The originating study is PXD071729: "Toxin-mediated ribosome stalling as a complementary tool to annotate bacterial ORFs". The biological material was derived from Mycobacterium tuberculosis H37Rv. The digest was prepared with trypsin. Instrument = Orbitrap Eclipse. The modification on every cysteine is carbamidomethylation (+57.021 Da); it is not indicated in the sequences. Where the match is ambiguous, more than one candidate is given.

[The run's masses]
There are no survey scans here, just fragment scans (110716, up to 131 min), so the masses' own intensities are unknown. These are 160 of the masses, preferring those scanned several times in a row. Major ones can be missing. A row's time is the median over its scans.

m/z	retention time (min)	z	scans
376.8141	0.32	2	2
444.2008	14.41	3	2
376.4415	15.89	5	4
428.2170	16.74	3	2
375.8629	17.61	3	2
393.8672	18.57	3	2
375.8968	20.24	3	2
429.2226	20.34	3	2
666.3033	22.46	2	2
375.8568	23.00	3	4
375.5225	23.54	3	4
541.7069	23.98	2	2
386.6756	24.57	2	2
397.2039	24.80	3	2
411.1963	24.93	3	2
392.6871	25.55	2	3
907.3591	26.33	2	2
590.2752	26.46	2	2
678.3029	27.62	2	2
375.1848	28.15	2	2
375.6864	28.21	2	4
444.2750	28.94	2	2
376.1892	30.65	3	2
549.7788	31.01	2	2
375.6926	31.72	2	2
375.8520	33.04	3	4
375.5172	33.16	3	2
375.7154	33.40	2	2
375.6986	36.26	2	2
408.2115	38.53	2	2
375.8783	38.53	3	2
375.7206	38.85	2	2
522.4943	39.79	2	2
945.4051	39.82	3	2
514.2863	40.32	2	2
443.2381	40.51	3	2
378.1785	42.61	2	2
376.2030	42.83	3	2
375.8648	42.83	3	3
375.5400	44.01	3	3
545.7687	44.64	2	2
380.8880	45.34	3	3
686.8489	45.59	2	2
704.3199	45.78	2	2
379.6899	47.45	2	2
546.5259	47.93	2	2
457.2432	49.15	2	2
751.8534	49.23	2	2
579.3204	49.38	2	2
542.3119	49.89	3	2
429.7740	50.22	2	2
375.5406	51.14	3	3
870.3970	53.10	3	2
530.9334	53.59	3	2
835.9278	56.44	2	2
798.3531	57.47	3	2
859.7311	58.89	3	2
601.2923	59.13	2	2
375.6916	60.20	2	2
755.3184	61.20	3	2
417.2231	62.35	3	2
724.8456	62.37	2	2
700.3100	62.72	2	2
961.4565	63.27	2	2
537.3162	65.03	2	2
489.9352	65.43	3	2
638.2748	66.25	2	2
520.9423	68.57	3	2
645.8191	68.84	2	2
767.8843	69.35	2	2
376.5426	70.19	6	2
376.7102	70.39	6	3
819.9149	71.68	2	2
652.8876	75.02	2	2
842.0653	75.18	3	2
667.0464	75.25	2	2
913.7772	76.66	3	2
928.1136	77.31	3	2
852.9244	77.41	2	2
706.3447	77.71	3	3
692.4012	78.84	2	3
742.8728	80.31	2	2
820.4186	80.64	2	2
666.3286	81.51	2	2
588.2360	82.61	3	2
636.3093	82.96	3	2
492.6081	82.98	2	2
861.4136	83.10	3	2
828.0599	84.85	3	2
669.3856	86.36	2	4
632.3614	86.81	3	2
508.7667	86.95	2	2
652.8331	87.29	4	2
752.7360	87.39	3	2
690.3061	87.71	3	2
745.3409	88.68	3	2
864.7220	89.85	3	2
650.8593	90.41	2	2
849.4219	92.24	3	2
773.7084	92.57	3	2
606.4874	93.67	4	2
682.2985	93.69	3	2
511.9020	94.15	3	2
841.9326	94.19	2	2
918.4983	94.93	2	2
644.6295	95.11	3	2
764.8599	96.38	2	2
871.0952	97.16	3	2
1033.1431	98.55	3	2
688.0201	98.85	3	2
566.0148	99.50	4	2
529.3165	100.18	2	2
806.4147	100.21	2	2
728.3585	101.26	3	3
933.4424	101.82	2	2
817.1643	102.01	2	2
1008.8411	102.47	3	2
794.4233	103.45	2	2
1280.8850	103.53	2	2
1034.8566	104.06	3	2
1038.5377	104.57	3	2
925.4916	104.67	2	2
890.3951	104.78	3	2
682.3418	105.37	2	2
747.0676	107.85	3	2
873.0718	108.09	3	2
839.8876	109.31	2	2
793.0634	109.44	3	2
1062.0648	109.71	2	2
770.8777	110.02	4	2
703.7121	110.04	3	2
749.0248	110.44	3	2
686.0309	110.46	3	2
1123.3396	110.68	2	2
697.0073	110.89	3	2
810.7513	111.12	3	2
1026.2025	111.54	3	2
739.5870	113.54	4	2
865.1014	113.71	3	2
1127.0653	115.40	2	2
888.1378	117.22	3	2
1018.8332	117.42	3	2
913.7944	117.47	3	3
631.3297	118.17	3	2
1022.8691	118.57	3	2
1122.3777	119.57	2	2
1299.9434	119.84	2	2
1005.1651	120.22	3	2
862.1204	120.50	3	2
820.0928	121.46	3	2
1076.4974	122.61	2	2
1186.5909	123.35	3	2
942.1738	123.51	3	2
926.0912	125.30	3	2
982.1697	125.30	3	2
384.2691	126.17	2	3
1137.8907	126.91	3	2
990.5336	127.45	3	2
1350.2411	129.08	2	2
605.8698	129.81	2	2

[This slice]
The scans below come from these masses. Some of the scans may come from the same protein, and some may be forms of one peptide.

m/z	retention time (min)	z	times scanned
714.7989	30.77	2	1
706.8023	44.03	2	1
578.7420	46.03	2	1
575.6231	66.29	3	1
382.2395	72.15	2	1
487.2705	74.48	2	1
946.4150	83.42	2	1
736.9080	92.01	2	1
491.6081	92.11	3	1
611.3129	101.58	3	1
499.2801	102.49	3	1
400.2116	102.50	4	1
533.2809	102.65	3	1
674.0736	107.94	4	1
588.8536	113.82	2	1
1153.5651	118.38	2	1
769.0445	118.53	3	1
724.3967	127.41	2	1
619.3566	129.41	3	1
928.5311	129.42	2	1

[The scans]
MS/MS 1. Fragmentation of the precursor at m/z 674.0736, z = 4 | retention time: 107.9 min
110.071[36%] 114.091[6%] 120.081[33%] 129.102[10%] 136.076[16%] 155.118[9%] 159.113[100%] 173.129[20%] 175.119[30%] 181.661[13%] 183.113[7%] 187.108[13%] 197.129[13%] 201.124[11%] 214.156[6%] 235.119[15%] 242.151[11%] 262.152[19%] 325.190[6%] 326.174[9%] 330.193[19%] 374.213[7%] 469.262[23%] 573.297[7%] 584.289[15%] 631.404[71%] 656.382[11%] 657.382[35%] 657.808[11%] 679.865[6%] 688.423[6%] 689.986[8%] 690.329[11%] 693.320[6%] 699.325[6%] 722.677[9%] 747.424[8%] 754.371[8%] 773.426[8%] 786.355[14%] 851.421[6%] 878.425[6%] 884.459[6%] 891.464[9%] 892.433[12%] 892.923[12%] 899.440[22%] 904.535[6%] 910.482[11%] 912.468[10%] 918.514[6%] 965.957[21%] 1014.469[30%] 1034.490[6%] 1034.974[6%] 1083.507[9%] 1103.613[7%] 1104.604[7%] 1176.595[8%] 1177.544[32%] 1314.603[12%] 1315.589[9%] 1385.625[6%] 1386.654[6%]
Matched peaks:
175.119,y(1)
469.262,y(3)
584.289,y(4)
699.325,y(5)
786.355,y(6)
899.440,y(7)
1014.469,y(8)
1314.603,y(10)
657.808,y(10)^2
1385.625,y(11)
693.320,y(11)^2
892.433,y(15)^2
965.957,y(16)^2
1034.490,y(17)^2
689.986,y(17)^3
187.108,b(2)
910.482,b(8)
1177.544,b(21)-H2O^2
159.113,a(2)
173.129,internal LS-CO
183.113,internal LS-H2O
201.124,internal LS
214.156,internal QL-CO
242.151,internal QL
110.071,immonium H
120.081,immonium F
136.076,immonium Y
Leading candidate: SVQLTPHFGNVQAHYDLSDDFFR
Conf.: 99%
Protein: Cyclopropane mycolic acid synthase 3 (pcaA, P9WPB3)

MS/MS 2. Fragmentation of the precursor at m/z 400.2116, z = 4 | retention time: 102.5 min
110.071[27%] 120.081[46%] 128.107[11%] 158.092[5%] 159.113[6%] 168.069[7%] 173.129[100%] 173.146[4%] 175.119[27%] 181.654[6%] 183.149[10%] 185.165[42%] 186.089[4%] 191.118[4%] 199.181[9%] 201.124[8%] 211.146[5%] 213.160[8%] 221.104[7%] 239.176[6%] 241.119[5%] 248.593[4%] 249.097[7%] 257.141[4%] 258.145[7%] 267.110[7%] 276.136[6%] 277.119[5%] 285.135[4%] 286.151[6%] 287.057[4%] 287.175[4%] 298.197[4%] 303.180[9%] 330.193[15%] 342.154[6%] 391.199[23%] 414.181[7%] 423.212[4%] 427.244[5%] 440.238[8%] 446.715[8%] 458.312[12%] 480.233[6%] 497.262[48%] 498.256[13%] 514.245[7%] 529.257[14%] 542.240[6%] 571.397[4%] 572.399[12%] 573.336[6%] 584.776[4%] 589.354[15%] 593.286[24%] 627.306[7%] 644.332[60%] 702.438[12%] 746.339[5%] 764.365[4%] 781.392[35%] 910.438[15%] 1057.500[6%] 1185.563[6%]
Matched peaks:
175.119,y(1)
303.180,y(2)
440.238,y(3)
497.262,y(4)
644.332,y(5)
781.392,y(6)
391.199,y(6)^2
910.438,y(7)
1057.500,y(8)
529.257,y(8)^2
1185.563,y(10)
593.286,y(10)^2
213.160,b(2)
158.092,y(1)-NH3
286.151,y(2)-NH3
423.212,y(3)-NH3
480.233,y(4)-NH3
627.306,y(5)-NH3
764.365,y(6)-NH3
446.715,y(7)-H2O^2
584.776,y(10)-NH3^2
185.165,a(2)
173.129,internal SI-CO
201.124,internal SI
257.141,internal HF-CO
258.145,internal SIG
267.110,internal EH
276.136,internal GAF
277.119,internal FE
285.135,internal HF
414.181,internal FEH
110.071,immonium H
120.081,immonium F
Leading candidate: IVSIGAFEHFGHQR
Conf.: 99%
Protein: Cyclopropane mycolic acid synthase 3 (pcaA, P9WPB3)

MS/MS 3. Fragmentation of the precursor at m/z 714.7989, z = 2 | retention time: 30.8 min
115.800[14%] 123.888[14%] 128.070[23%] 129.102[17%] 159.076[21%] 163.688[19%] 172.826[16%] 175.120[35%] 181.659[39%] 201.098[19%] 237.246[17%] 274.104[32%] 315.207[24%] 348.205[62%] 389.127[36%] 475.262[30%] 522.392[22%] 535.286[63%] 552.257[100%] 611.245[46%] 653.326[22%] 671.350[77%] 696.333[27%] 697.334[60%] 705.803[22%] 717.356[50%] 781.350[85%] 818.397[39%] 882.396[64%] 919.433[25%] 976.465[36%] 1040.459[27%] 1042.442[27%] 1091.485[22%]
Matched peaks:
175.120,y(1)
611.245,y(5)
781.350,y(7)
882.396,y(8)
1040.459,y(10)
159.076,b(2)
274.104,b(3)
389.127,b(4)
717.356,y(7)-CH4SO
818.397,y(8)-CH4SO
976.465,y(10)-CH4SO
705.803,p-H2O^2
Leading candidate: TGDDGTTGLSDM[Oxidation]SR
Conf.: 99%
Protein: Corrinoid adenosyltransferase (Rv1314c, P9WP99)

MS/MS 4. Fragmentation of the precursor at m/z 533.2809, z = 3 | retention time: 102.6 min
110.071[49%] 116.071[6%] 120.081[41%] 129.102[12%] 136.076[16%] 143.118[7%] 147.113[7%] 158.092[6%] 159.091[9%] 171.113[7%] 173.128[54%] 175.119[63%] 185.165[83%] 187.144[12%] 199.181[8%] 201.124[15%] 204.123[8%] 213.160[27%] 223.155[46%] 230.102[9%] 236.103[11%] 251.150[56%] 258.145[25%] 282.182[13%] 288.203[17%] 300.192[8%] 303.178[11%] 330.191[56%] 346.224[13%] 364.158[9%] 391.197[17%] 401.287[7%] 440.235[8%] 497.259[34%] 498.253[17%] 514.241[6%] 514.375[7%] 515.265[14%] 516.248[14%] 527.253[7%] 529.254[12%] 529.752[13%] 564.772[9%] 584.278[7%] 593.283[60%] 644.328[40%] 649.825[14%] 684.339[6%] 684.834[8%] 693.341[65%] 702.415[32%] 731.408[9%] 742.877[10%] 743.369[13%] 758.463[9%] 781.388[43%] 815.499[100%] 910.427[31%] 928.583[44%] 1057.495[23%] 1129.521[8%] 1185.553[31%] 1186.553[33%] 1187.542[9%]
The same neutral mass as scan 2, at another charge and at about the same time. The peaks in common include scan 2's y(5), y(6), y(6)^2, y(7), y(8), y(8)^2, y(10) and y(10)^2.
Matched peaks:
175.119,y(1)
303.178,y(2)
440.235,y(3)
497.259,y(4)
644.328,y(5)
781.388,y(6)
391.197,y(6)^2
910.427,y(7)
1057.495,y(8)
529.254,y(8)^2
564.772,y(9)^2
1185.553,y(10)
593.283,y(10)^2
649.825,y(11)^2
693.341,y(12)^2
742.877,y(13)^2
213.160,b(2)
300.192,b(3)
158.092,y(1)-NH3
584.278,y(10)-H2O^2
684.339,y(12)-H2O^2
684.834,y(12)-NH3^2
282.182,b(3)-H2O
185.165,a(2)
143.118,internal IG-CO
171.113,internal IG
173.128,internal SI-CO
201.124,internal SI
258.145,internal SIG
110.071,immonium H
120.081,immonium F
529.752,y(8)^2+i
1186.553,y(10)+i
Leading candidate: IVSIGAFEHFGHQR
Conf.: 99%
Protein: Cyclopropane mycolic acid synthase 3 (pcaA, P9WPB3)

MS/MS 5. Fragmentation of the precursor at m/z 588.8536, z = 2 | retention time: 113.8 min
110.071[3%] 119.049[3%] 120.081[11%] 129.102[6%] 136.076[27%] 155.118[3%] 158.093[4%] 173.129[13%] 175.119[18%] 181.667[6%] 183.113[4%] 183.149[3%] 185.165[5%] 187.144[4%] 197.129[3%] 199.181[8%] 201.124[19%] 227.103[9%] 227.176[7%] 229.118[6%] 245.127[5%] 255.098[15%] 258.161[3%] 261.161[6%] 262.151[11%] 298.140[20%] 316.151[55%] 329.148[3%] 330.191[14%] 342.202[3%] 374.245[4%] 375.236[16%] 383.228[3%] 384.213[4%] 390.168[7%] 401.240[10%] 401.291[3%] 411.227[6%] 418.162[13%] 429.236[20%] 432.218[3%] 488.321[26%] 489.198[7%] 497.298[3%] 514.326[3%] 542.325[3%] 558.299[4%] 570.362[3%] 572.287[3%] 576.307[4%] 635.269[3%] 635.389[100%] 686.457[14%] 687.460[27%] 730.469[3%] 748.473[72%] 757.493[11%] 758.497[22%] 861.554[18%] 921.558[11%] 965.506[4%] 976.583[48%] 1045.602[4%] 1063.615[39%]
Matched peaks:
175.119,y(1)
262.151,y(2)
375.236,y(3)
488.321,y(4)
635.389,y(5)
748.473,y(6)
861.554,y(7)
976.583,y(8)
1063.615,y(9)
201.124,b(2)
316.151,b(3)
429.236,b(4)
542.325,b(5)
158.093,y(1)-NH3
245.127,y(2)-NH3
730.469,y(6)-H2O
1045.602,y(9)-H2O
183.113,b(2)-H2O
298.140,b(3)-H2O
411.227,b(4)-H2O
173.129,a(2)
401.240,a(4)
514.326,a(5)
199.181,internal LL-CO
227.176,internal LL
229.118,internal DL
261.161,internal LF
342.202,internal DLL
374.245,internal LLF
120.081,immonium F
Leading candidate: LSDLLFILSR
Conf.: 99%
Protein: Corrinoid adenosyltransferase (Rv1314c, P9WP99)

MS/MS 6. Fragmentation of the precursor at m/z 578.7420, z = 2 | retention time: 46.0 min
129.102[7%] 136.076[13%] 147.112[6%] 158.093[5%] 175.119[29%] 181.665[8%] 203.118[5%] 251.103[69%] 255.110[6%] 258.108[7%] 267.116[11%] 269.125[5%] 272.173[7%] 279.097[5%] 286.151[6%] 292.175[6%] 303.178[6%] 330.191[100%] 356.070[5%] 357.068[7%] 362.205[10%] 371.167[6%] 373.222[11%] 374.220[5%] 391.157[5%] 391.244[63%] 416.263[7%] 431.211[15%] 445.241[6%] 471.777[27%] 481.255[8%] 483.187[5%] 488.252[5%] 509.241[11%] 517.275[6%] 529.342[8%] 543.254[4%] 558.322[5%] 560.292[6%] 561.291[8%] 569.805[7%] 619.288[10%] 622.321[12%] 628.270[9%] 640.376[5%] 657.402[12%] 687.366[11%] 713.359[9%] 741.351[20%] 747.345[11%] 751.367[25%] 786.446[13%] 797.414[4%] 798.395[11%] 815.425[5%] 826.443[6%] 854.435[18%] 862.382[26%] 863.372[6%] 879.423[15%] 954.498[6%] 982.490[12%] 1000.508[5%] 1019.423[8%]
Matched peaks:
175.119,y(1)
272.173,y(2)
373.222,y(3)
488.252,y(4)
619.288,y(5)
747.345,y(6)
862.382,y(7)
158.093,y(1)-NH3
267.116,a(2)
Leading candidate: M[Oxidation]FDQMDTPR
Conf.: 90%
Protein: Cyclopropane mycolic acid synthase 3 (pcaA, P9WPB3)
Probable co-eluting peptide: DYQELM[Oxidation]NTK, charge 2, m/z 579.26; its peaks: y(1) 147.112, b(2) 279.097, y(3) 362.205, y(4) 509.241, y(5) 622.321, y(6) 751.367, y(7) 879.423

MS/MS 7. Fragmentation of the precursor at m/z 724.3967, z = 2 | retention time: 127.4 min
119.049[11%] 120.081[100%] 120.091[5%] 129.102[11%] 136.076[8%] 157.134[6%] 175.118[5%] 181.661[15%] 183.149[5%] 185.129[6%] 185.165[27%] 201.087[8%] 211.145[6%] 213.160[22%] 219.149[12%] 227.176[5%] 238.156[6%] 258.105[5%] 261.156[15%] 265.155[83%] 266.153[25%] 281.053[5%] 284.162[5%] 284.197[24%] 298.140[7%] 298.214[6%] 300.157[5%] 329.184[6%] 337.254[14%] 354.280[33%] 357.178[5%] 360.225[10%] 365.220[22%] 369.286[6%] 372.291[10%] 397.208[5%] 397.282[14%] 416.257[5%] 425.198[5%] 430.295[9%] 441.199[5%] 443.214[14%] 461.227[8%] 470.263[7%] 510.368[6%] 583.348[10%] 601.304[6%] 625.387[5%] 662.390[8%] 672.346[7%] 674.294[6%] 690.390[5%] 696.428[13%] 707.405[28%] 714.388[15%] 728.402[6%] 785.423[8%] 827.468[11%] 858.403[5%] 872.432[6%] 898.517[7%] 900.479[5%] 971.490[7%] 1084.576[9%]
Matched peaks:
265.155,y(2)
213.160,b(2)
284.197,b(3)
397.282,b(4)
510.368,b(5)
625.387,b(6)
696.428,b(7)
827.468,b(8)
898.517,b(9)
1084.576,b(11)
185.165,a(2)
369.286,a(4)
157.134,internal LA-CO
185.129,internal LA
201.087,internal AE
227.176,internal LI
298.214,internal LAL
300.157,internal IDA
357.178,internal AEGV
120.081,immonium F
Leading candidate: VLALIDAMAEGVFV
Conf.: 99%
Protein: Mycobacterial cidal antitoxin MbcA (mbcA, P9WLP7)

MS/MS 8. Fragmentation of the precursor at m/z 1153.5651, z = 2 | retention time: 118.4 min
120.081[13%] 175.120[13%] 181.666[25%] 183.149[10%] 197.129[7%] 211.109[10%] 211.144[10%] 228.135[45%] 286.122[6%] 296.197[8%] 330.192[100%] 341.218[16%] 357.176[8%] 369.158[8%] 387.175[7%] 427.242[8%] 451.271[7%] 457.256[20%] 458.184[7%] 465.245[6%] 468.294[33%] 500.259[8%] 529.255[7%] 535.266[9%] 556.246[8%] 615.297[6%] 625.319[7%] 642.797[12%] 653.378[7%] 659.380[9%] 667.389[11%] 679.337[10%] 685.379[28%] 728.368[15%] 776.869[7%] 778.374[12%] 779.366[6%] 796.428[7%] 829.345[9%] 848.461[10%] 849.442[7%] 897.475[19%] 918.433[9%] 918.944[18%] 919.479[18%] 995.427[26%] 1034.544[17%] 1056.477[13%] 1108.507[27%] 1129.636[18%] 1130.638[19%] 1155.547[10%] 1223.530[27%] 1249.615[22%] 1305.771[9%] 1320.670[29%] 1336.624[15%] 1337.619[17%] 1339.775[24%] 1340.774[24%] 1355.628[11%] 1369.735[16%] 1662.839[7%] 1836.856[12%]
Matched peaks:
175.120,y(1)
535.266,y(5)
778.374,y(7)
995.427,y(9)
1108.507,y(10)
1223.530,y(11)
1336.624,y(12)
918.433,y(17)^2
228.135,b(2)
341.218,b(3)
211.109,b(2)-NH3
286.122,internal PGM
357.176,internal NLE
1337.619,y(12)+i
Leading candidate: LNLEPGMTLLDIGCGWGATMR picked at isotope +1
Conf.: 99%
Protein: Cyclopropane mycolic acid synthase 3 (pcaA, P9WPB3)

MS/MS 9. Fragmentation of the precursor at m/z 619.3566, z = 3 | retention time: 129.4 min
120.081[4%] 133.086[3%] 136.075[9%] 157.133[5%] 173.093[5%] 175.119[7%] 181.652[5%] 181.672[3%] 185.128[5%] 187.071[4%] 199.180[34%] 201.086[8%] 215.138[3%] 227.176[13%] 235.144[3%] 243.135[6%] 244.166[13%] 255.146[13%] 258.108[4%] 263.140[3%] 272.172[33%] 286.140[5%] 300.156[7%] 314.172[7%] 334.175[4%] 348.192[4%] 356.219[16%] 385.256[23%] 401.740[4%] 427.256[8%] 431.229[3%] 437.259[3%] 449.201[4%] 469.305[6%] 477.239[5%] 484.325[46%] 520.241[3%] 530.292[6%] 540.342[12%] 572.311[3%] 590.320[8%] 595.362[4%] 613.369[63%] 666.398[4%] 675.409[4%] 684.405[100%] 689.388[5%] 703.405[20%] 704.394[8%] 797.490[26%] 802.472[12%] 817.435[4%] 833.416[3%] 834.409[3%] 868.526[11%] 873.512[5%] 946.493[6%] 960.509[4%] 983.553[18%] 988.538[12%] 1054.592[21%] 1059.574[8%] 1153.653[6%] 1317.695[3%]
Matched peaks:
175.119,y(1)
272.172,y(2)
385.256,y(3)
484.325,y(4)
613.369,y(5)
684.405,y(6)
797.490,y(7)
868.526,y(8)
983.553,y(9)
1054.592,y(10)
1153.653,y(11)
227.176,b(2)
356.219,b(3)
469.305,b(4)
540.342,b(5)
703.405,b(6)
802.472,b(7)
873.512,b(8)
988.538,b(9)
1059.574,b(10)
255.146,y(2)-NH3
595.362,y(5)-H2O
666.398,y(6)-H2O
199.180,a(2)
675.409,a(6)
157.133,internal LA-CO
173.093,internal AE-CO
185.128,internal LA
187.071,internal AD
201.086,internal AE
215.138,internal IE-CO
235.144,internal YV-CO
243.135,internal IE
258.108,internal ADA
263.140,internal YV
286.140,internal VAD
300.156,internal DAL
314.172,internal ELA
334.175,internal AYV
348.192,internal LAY
427.256,internal IELA
449.201,internal YVAD
477.239,internal ELAY
136.075,immonium Y
Leading candidate: LIELAYVADALAEVLPR
Conf.: 99%
Protein: Mycobacterial cidal antitoxin MbcA (mbcA, P9WLP7)

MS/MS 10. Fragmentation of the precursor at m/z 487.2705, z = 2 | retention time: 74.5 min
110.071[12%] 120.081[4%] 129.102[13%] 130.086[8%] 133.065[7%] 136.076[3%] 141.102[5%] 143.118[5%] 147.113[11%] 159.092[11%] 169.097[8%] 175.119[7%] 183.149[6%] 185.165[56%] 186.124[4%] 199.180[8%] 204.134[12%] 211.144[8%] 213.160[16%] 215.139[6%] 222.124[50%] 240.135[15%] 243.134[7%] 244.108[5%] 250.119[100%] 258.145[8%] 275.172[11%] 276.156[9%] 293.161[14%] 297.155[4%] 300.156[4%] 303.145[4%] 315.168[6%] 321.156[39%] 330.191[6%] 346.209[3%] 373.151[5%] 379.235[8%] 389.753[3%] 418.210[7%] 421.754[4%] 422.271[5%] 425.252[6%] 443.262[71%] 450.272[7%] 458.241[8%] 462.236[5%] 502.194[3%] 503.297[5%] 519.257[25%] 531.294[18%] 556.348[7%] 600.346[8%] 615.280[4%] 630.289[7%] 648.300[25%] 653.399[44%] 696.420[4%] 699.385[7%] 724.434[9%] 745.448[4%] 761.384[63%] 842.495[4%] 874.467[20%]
Matched peaks:
147.113,y(1)
276.156,y(2)
462.236,y(3)
519.257,y(4)
648.300,y(5)
761.384,y(6)
874.467,y(7)
213.160,b(2)
129.102,y(1)-H2O
130.086,y(1)-NH3
258.145,y(2)-H2O
630.289,y(5)-H2O
185.165,a(2)
300.156,internal LEG
373.151,internal EGW
502.194,internal EGWE
159.092,immonium W
Leading candidate: VLLEGWEK
Conf.: 99%
Protein: Cyclopropane mycolic acid synthase 3 (pcaA, P9WPB3)

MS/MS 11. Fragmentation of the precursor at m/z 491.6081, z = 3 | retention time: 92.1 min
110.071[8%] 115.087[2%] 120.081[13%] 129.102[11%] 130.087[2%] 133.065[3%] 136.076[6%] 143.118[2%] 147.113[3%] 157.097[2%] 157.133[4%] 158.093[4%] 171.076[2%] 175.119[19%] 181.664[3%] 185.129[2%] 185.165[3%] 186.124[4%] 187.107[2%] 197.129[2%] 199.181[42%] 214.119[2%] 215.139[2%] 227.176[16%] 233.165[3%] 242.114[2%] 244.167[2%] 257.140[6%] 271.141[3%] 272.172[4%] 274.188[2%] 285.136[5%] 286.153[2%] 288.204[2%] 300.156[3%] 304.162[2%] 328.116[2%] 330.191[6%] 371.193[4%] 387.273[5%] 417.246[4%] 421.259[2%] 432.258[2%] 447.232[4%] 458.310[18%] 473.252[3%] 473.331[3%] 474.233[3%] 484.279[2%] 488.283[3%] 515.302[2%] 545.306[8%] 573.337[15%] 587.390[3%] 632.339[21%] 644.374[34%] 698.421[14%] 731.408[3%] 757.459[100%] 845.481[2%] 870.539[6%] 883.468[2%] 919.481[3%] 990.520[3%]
Matched peaks:
175.119,y(1)
304.162,y(2)
417.246,y(3)
488.283,y(4)
545.306,y(5)
632.339,y(6)
731.408,y(7)
919.481,y(9)
990.520,y(10)
157.097,b(2)
271.141,b(3)
158.093,y(1)-NH3
286.153,y(2)-H2O
129.102,a(2)
Leading candidate: GVNVLASTVSGAIER
Conf.: 99%
Protein: Mycobacterial cidal antitoxin MbcA (mbcA, P9WLP7)
Probable co-eluting peptide: LILADAIVR, charge 2, m/z 492.32; its peaks: b(2) 227.176, y(2) 274.188, y(3) 387.273, y(4) 458.310, y(5) 573.337, y(6) 644.374, y(7) 757.459, y(8) 870.539

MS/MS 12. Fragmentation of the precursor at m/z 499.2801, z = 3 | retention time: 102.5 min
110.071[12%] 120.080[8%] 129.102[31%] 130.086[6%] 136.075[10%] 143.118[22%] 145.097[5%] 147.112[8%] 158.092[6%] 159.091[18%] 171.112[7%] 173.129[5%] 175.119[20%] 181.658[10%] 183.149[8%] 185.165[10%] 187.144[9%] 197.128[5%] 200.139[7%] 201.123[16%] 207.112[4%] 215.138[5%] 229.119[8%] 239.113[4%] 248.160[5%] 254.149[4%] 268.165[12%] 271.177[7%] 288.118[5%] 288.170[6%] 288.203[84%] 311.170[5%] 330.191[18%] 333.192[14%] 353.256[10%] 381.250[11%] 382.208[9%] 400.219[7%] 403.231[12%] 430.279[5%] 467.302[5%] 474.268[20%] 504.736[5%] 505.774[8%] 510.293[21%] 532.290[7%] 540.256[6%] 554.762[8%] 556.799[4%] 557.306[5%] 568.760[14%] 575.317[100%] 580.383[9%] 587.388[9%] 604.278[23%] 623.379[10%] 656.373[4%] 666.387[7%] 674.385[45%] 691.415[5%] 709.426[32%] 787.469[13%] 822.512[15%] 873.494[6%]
Matched peaks:
147.112,y(1)
248.160,y(2)
532.290,y(4)
505.774,y(8)^2
171.112,b(2)
129.102,y(1)-H2O
130.086,y(1)-NH3
254.149,b(3)-H2O
143.118,a(2)
110.071,immonium H
120.080,immonium F
Leading candidate: GLTLTHELVHFTK
Conf.: 90%
Protein: Cyclopropane mycolic acid synthase 3 (pcaA, P9WPB3)
Probable co-eluting peptide: AKPLGIEIVTADLR, charge 3, m/z 499.30; its peaks: y(1) 175.119, b(2) 200.139, y(2) 288.203, y(3) 403.231, y(4) 474.268, y(5) 575.317, b(6) 580.383, y(6) 674.385, b(7) 709.426, y(7) 787.469, b(8) 822.512

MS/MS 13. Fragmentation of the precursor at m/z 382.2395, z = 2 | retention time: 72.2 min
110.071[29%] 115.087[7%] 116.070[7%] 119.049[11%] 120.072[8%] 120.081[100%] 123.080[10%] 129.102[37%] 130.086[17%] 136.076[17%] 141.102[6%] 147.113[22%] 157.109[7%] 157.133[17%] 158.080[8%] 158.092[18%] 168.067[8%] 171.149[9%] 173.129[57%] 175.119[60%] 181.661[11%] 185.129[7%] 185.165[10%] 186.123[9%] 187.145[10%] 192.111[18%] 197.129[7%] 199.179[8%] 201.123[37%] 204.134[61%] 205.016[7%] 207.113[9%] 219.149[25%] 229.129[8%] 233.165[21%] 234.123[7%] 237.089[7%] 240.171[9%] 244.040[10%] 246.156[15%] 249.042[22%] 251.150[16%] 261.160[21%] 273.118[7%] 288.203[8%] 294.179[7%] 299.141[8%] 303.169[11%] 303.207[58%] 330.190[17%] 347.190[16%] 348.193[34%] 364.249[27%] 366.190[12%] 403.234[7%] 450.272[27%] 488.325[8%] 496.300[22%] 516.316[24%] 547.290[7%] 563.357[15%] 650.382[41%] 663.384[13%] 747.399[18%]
Matched peaks:
147.113,y(1)
204.134,y(2)
450.272,y(4)
563.357,y(5)
650.382,y(6)
201.123,b(2)
129.102,y(1)-H2O
130.086,y(1)-NH3
186.123,y(2)-H2O
173.129,a(2)
348.193,internal SLF
120.081,immonium F
Leading candidate: ISLFVGK
Conf.: 99%
Protein: Protein Rv2184c (Rv2184c, O53518)

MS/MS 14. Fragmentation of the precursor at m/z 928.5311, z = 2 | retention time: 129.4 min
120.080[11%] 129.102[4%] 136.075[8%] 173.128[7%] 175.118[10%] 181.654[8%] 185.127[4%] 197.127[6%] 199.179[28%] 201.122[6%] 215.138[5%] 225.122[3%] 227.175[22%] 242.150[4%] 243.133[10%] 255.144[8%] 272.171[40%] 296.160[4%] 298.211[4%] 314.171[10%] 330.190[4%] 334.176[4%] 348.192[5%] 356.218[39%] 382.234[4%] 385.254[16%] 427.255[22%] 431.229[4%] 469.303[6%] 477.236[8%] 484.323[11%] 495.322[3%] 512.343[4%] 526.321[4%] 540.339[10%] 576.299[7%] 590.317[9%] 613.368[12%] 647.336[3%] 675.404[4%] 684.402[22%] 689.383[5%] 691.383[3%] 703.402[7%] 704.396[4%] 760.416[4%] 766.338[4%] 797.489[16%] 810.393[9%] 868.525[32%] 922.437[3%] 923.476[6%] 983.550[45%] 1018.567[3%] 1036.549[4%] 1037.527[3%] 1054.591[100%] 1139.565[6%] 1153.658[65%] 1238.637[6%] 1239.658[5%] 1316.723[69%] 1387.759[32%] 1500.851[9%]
The same neutral mass as scan 9, in a different charge state and at about the same time. Shared peaks include scan 9's y(4), y(5), y(6), y(7), y(8), y(9), y(10) and y(11).
Matched peaks:
175.118,y(1)
272.171,y(2)
385.254,y(3)
484.323,y(4)
613.368,y(5)
684.402,y(6)
797.489,y(7)
868.525,y(8)
983.550,y(9)
1054.591,y(10)
1153.658,y(11)
1316.723,y(12)
1387.759,y(13)
1500.851,y(14)
227.175,b(2)
356.218,b(3)
469.303,b(4)
540.339,b(5)
703.402,b(6)
255.144,y(2)-NH3
199.179,a(2)
512.343,a(5)
675.404,a(6)
185.127,internal LA
215.138,internal IE-CO
225.122,internal IE-H2O
243.133,internal IE
296.160,internal ELA-H2O
314.171,internal ELA
334.176,internal AYV
348.192,internal LAY
427.255,internal IELA
477.236,internal ELAY
136.075,immonium Y
Leading candidate: LIELAYVADALAEVLPR
Conf.: 99%
Protein: Mycobacterial cidal antitoxin MbcA (mbcA, P9WLP7)

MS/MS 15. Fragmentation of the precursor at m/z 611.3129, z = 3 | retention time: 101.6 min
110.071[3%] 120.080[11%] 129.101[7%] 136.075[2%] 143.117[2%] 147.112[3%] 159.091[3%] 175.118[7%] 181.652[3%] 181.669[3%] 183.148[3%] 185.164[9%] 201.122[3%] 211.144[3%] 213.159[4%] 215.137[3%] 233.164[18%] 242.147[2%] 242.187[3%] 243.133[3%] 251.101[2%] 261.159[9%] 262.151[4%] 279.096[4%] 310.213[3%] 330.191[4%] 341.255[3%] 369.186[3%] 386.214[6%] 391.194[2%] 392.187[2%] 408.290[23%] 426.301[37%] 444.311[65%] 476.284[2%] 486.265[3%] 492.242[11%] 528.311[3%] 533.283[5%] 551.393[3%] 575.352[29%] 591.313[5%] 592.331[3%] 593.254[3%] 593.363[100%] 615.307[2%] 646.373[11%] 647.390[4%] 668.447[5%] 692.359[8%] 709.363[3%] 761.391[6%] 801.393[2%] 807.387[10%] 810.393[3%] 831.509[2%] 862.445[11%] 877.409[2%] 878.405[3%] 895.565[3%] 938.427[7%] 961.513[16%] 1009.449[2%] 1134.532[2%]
Matched peaks:
175.118,y(1)
486.265,y(4)
615.307,y(5)
877.409,y(7)
1134.532,y(9)
810.393,y(13)^2
213.159,b(2)
801.393,y(13)-H2O^2
185.164,a(2)
120.080,immonium F
159.091,immonium W
878.405,y(7)+i
Leading candidate: VLLEGWEKFDEPVDR
Conf.: 90%
Protein: Cyclopropane mycolic acid synthase 3 (pcaA, P9WPB3)
Probable co-eluting peptide: LKVPLVSSAMDTVTESR, charge 3, m/z 611.67; its peaks: b(2) 242.187, y(2) 262.151, b(3) 341.255, y(3) 391.194, y(4) 492.242, b(5) 551.393, y(6) 692.359, y(7) 807.387, y(8) 938.427

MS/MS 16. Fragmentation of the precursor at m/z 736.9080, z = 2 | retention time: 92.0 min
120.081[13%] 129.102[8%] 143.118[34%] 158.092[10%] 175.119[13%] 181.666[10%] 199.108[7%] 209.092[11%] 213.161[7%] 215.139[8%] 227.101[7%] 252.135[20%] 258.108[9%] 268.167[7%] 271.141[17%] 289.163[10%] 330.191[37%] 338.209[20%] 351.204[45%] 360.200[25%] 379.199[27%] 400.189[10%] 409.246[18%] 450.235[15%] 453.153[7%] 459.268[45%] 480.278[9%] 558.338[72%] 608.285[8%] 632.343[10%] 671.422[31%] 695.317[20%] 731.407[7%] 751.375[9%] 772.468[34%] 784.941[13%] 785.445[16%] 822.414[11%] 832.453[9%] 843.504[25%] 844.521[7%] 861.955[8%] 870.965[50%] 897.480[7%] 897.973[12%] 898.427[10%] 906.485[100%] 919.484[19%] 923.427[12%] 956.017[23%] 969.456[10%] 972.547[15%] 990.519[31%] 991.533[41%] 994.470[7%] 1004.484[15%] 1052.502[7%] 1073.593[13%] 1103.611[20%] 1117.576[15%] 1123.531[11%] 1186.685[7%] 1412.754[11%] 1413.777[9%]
The same neutral mass as scan 11, at another charge and at about the same time. Recurring here: scan 11's b(3), y(1), y(6), y(7), y(9) and y(10).
Matched peaks:
175.119,y(1)
632.343,y(6)
731.407,y(7)
832.453,y(8)
919.484,y(9)
990.519,y(10)
1103.611,y(11)
271.141,b(3)
158.092,y(1)-NH3
129.102,a(2)
Leading candidate: GVNVLASTVSGAIER
Conf.: 90%
Protein: Mycobacterial cidal antitoxin MbcA (mbcA, P9WLP7)
Probable co-eluting peptide: EPAVAGDRPELTEATIVVAGGR, charge 3, m/z 736.73; its peaks: b(2) 227.101, y(3) 289.163, y(4) 360.200, y(5) 459.268, y(6) 558.338, y(7) 671.422, y(8) 772.468, y(9) 843.504, y(10) 972.547, y(11) 1073.593, y(12) 1186.685

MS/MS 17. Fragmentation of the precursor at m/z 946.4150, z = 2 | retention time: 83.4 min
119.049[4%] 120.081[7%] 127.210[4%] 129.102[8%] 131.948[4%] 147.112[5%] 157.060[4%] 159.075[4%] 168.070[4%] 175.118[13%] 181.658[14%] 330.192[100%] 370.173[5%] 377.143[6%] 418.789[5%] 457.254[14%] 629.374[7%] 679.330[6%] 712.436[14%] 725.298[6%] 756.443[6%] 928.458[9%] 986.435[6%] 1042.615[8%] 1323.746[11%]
Matched peaks: none
Leading candidate: no confident match

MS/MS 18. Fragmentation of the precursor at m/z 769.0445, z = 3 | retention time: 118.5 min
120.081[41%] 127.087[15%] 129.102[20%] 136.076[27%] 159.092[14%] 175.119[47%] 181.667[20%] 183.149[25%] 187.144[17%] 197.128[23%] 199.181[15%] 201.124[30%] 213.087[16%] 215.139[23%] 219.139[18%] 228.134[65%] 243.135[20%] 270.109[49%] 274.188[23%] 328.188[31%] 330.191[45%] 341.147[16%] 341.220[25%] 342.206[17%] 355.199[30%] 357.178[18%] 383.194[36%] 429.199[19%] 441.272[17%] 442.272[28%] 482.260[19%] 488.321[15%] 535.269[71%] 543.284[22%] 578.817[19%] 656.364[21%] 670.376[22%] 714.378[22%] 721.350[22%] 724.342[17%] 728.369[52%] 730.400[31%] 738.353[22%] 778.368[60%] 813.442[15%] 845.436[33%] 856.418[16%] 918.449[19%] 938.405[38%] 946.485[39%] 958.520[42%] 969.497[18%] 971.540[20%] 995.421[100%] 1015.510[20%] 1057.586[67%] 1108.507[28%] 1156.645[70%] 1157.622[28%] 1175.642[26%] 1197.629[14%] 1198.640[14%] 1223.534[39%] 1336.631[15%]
Matched peaks:
175.119,y(1)
535.269,y(5)
721.350,y(6)
778.368,y(7)
938.405,y(8)
995.421,y(9)
1108.507,y(10)
1223.534,y(11)
1336.631,y(12)
918.449,y(17)^2
228.134,b(2)
341.220,b(3)
856.418,b(8)
969.497,b(9)
1197.629,b(11)
738.353,b(7)-NH3
342.206,internal LLD
357.178,internal NLE
159.092,immonium W
1198.640,b(11)+i
Leading candidate: LNLEPGMTLLDIGCGWGATMR
Conf.: 99%
Protein: Cyclopropane mycolic acid synthase 3 (pcaA, P9WPB3)

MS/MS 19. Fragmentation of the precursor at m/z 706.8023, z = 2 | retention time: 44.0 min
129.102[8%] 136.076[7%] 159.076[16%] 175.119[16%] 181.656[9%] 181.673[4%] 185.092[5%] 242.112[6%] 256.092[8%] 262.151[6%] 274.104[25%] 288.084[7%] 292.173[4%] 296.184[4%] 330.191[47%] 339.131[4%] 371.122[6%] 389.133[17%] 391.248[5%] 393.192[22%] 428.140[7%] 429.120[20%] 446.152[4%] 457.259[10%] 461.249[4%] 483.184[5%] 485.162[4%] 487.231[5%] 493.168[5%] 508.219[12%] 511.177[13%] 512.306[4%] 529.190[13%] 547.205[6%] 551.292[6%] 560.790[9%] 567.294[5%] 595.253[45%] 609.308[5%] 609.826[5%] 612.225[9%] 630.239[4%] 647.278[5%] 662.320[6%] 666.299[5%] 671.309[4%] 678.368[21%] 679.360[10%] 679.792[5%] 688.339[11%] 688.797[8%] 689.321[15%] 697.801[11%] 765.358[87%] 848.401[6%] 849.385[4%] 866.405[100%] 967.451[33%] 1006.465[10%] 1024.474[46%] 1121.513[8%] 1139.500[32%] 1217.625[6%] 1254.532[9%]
Against scan 3, the neutral mass is about 15.99 Da lighter. Shared peaks include scan 3's b(2), b(3), b(4) and y(1). Moved by the same mass: that scan's y(5) to 595.253, y(7) to 765.358, y(8) to 866.405, y(10) to 1024.474.
Matched peaks:
175.119,y(1)
262.151,y(2)
393.192,y(3)
508.219,y(4)
595.253,y(5)
765.358,y(7)
866.405,y(8)
967.451,y(9)
1024.474,y(10)
1139.500,y(11)
1254.532,y(12)
159.076,b(2)
274.104,b(3)
389.133,b(4)
446.152,b(5)
547.205,b(6)
848.401,y(8)-H2O
849.385,y(8)-NH3
1006.465,y(10)-H2O
647.278,y(13)-H2O^2
256.092,b(3)-H2O
371.122,b(4)-H2O
428.140,b(5)-H2O
529.190,b(6)-H2O
630.239,b(7)-H2O
697.801,p-H2O^2
288.084,internal GDD
Leading candidate: TGDDGTTGLSDMSR
Conf.: 99%
Protein: Corrinoid adenosyltransferase (Rv1314c, P9WP99)

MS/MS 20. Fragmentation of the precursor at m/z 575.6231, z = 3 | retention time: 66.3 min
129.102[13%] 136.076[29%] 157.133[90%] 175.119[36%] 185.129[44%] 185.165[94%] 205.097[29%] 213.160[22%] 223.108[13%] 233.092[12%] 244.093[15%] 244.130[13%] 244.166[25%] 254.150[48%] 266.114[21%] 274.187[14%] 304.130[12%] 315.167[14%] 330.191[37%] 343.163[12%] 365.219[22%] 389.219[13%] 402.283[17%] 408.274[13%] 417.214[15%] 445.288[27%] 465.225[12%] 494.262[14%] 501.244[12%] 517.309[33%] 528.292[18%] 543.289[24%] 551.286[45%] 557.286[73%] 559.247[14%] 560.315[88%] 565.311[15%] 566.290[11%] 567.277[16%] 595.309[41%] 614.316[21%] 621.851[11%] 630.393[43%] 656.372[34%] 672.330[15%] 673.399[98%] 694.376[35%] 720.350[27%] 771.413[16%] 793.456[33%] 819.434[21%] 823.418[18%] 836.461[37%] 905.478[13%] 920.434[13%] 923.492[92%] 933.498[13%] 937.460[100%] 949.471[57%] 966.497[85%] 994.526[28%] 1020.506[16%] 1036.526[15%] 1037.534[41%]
Matched peaks:
175.119,y(1)
501.244,y(5)
528.292,y(9)^2
614.316,y(11)^2
720.350,y(13)^2
Leading candidate: VANPDGDVLWRPGGDR picked at isotope +1
Conf.: 80%
Next best: anything else - 20%
Protein: Corrinoid adenosyltransferase (Rv1314c, P9WP99), if the peptide is right

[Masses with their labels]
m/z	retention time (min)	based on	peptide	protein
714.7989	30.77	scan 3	TGDDGTTGLSDM[Oxidation]SR	Rv1314c
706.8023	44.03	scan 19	TGDDGTTGLSDMSR	Rv1314c
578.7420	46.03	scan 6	M[Oxidation]FDQMDTPR	pcaA
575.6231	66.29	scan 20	VANPDGDVLWRPGGDR picked at isotope +1 (uncertain)	Rv1314c, if the peptide is right
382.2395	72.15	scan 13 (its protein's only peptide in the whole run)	ISLFVGK	Rv2184c (rests on one peptide)
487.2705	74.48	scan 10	VLLEGWEK	pcaA
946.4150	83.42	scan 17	unknown	-
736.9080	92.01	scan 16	GVNVLASTVSGAIER	mbcA
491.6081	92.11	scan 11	GVNVLASTVSGAIER	mbcA
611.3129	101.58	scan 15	VLLEGWEKFDEPVDR	pcaA
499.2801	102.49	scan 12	GLTLTHELVHFTK	pcaA
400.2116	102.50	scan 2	IVSIGAFEHFGHQR	pcaA
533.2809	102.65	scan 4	IVSIGAFEHFGHQR	pcaA
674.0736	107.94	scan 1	SVQLTPHFGNVQAHYDLSDDFFR	pcaA
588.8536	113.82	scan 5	LSDLLFILSR	Rv1314c
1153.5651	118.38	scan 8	LNLEPGMTLLDIGCGWGATMR picked at isotope +1	pcaA
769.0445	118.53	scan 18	LNLEPGMTLLDIGCGWGATMR	pcaA
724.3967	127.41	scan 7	VLALIDAMAEGVFV	mbcA
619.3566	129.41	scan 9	LIELAYVADALAEVLPR	mbcA
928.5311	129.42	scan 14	LIELAYVADALAEVLPR	mbcA

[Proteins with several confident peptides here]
- Scans 1, 2, 4, 6, 8, 10, 12, 15 and 18: 7 peptides of Cyclopropane mycolic acid synthase 3 (pcaA, P9WPB3). These scans cover residues 2-24, 60-80, 106-114, 118-146 and 181-193 of its 287 residues.
- Scans 3, 5 and 19: 2 peptides of Corrinoid adenosyltransferase (Rv1314c, P9WP99). These scans cover residues 12-25 and 165-174 of its 193 residues. Scan 20 may belong here too.
- Scans 7, 9, 11, 14 and 16: 3 peptides of Mycobacterial cidal antitoxin MbcA (mbcA, P9WLP7). These scans cover residues 2-16, 53-69 and 100-113 of its 113 residues.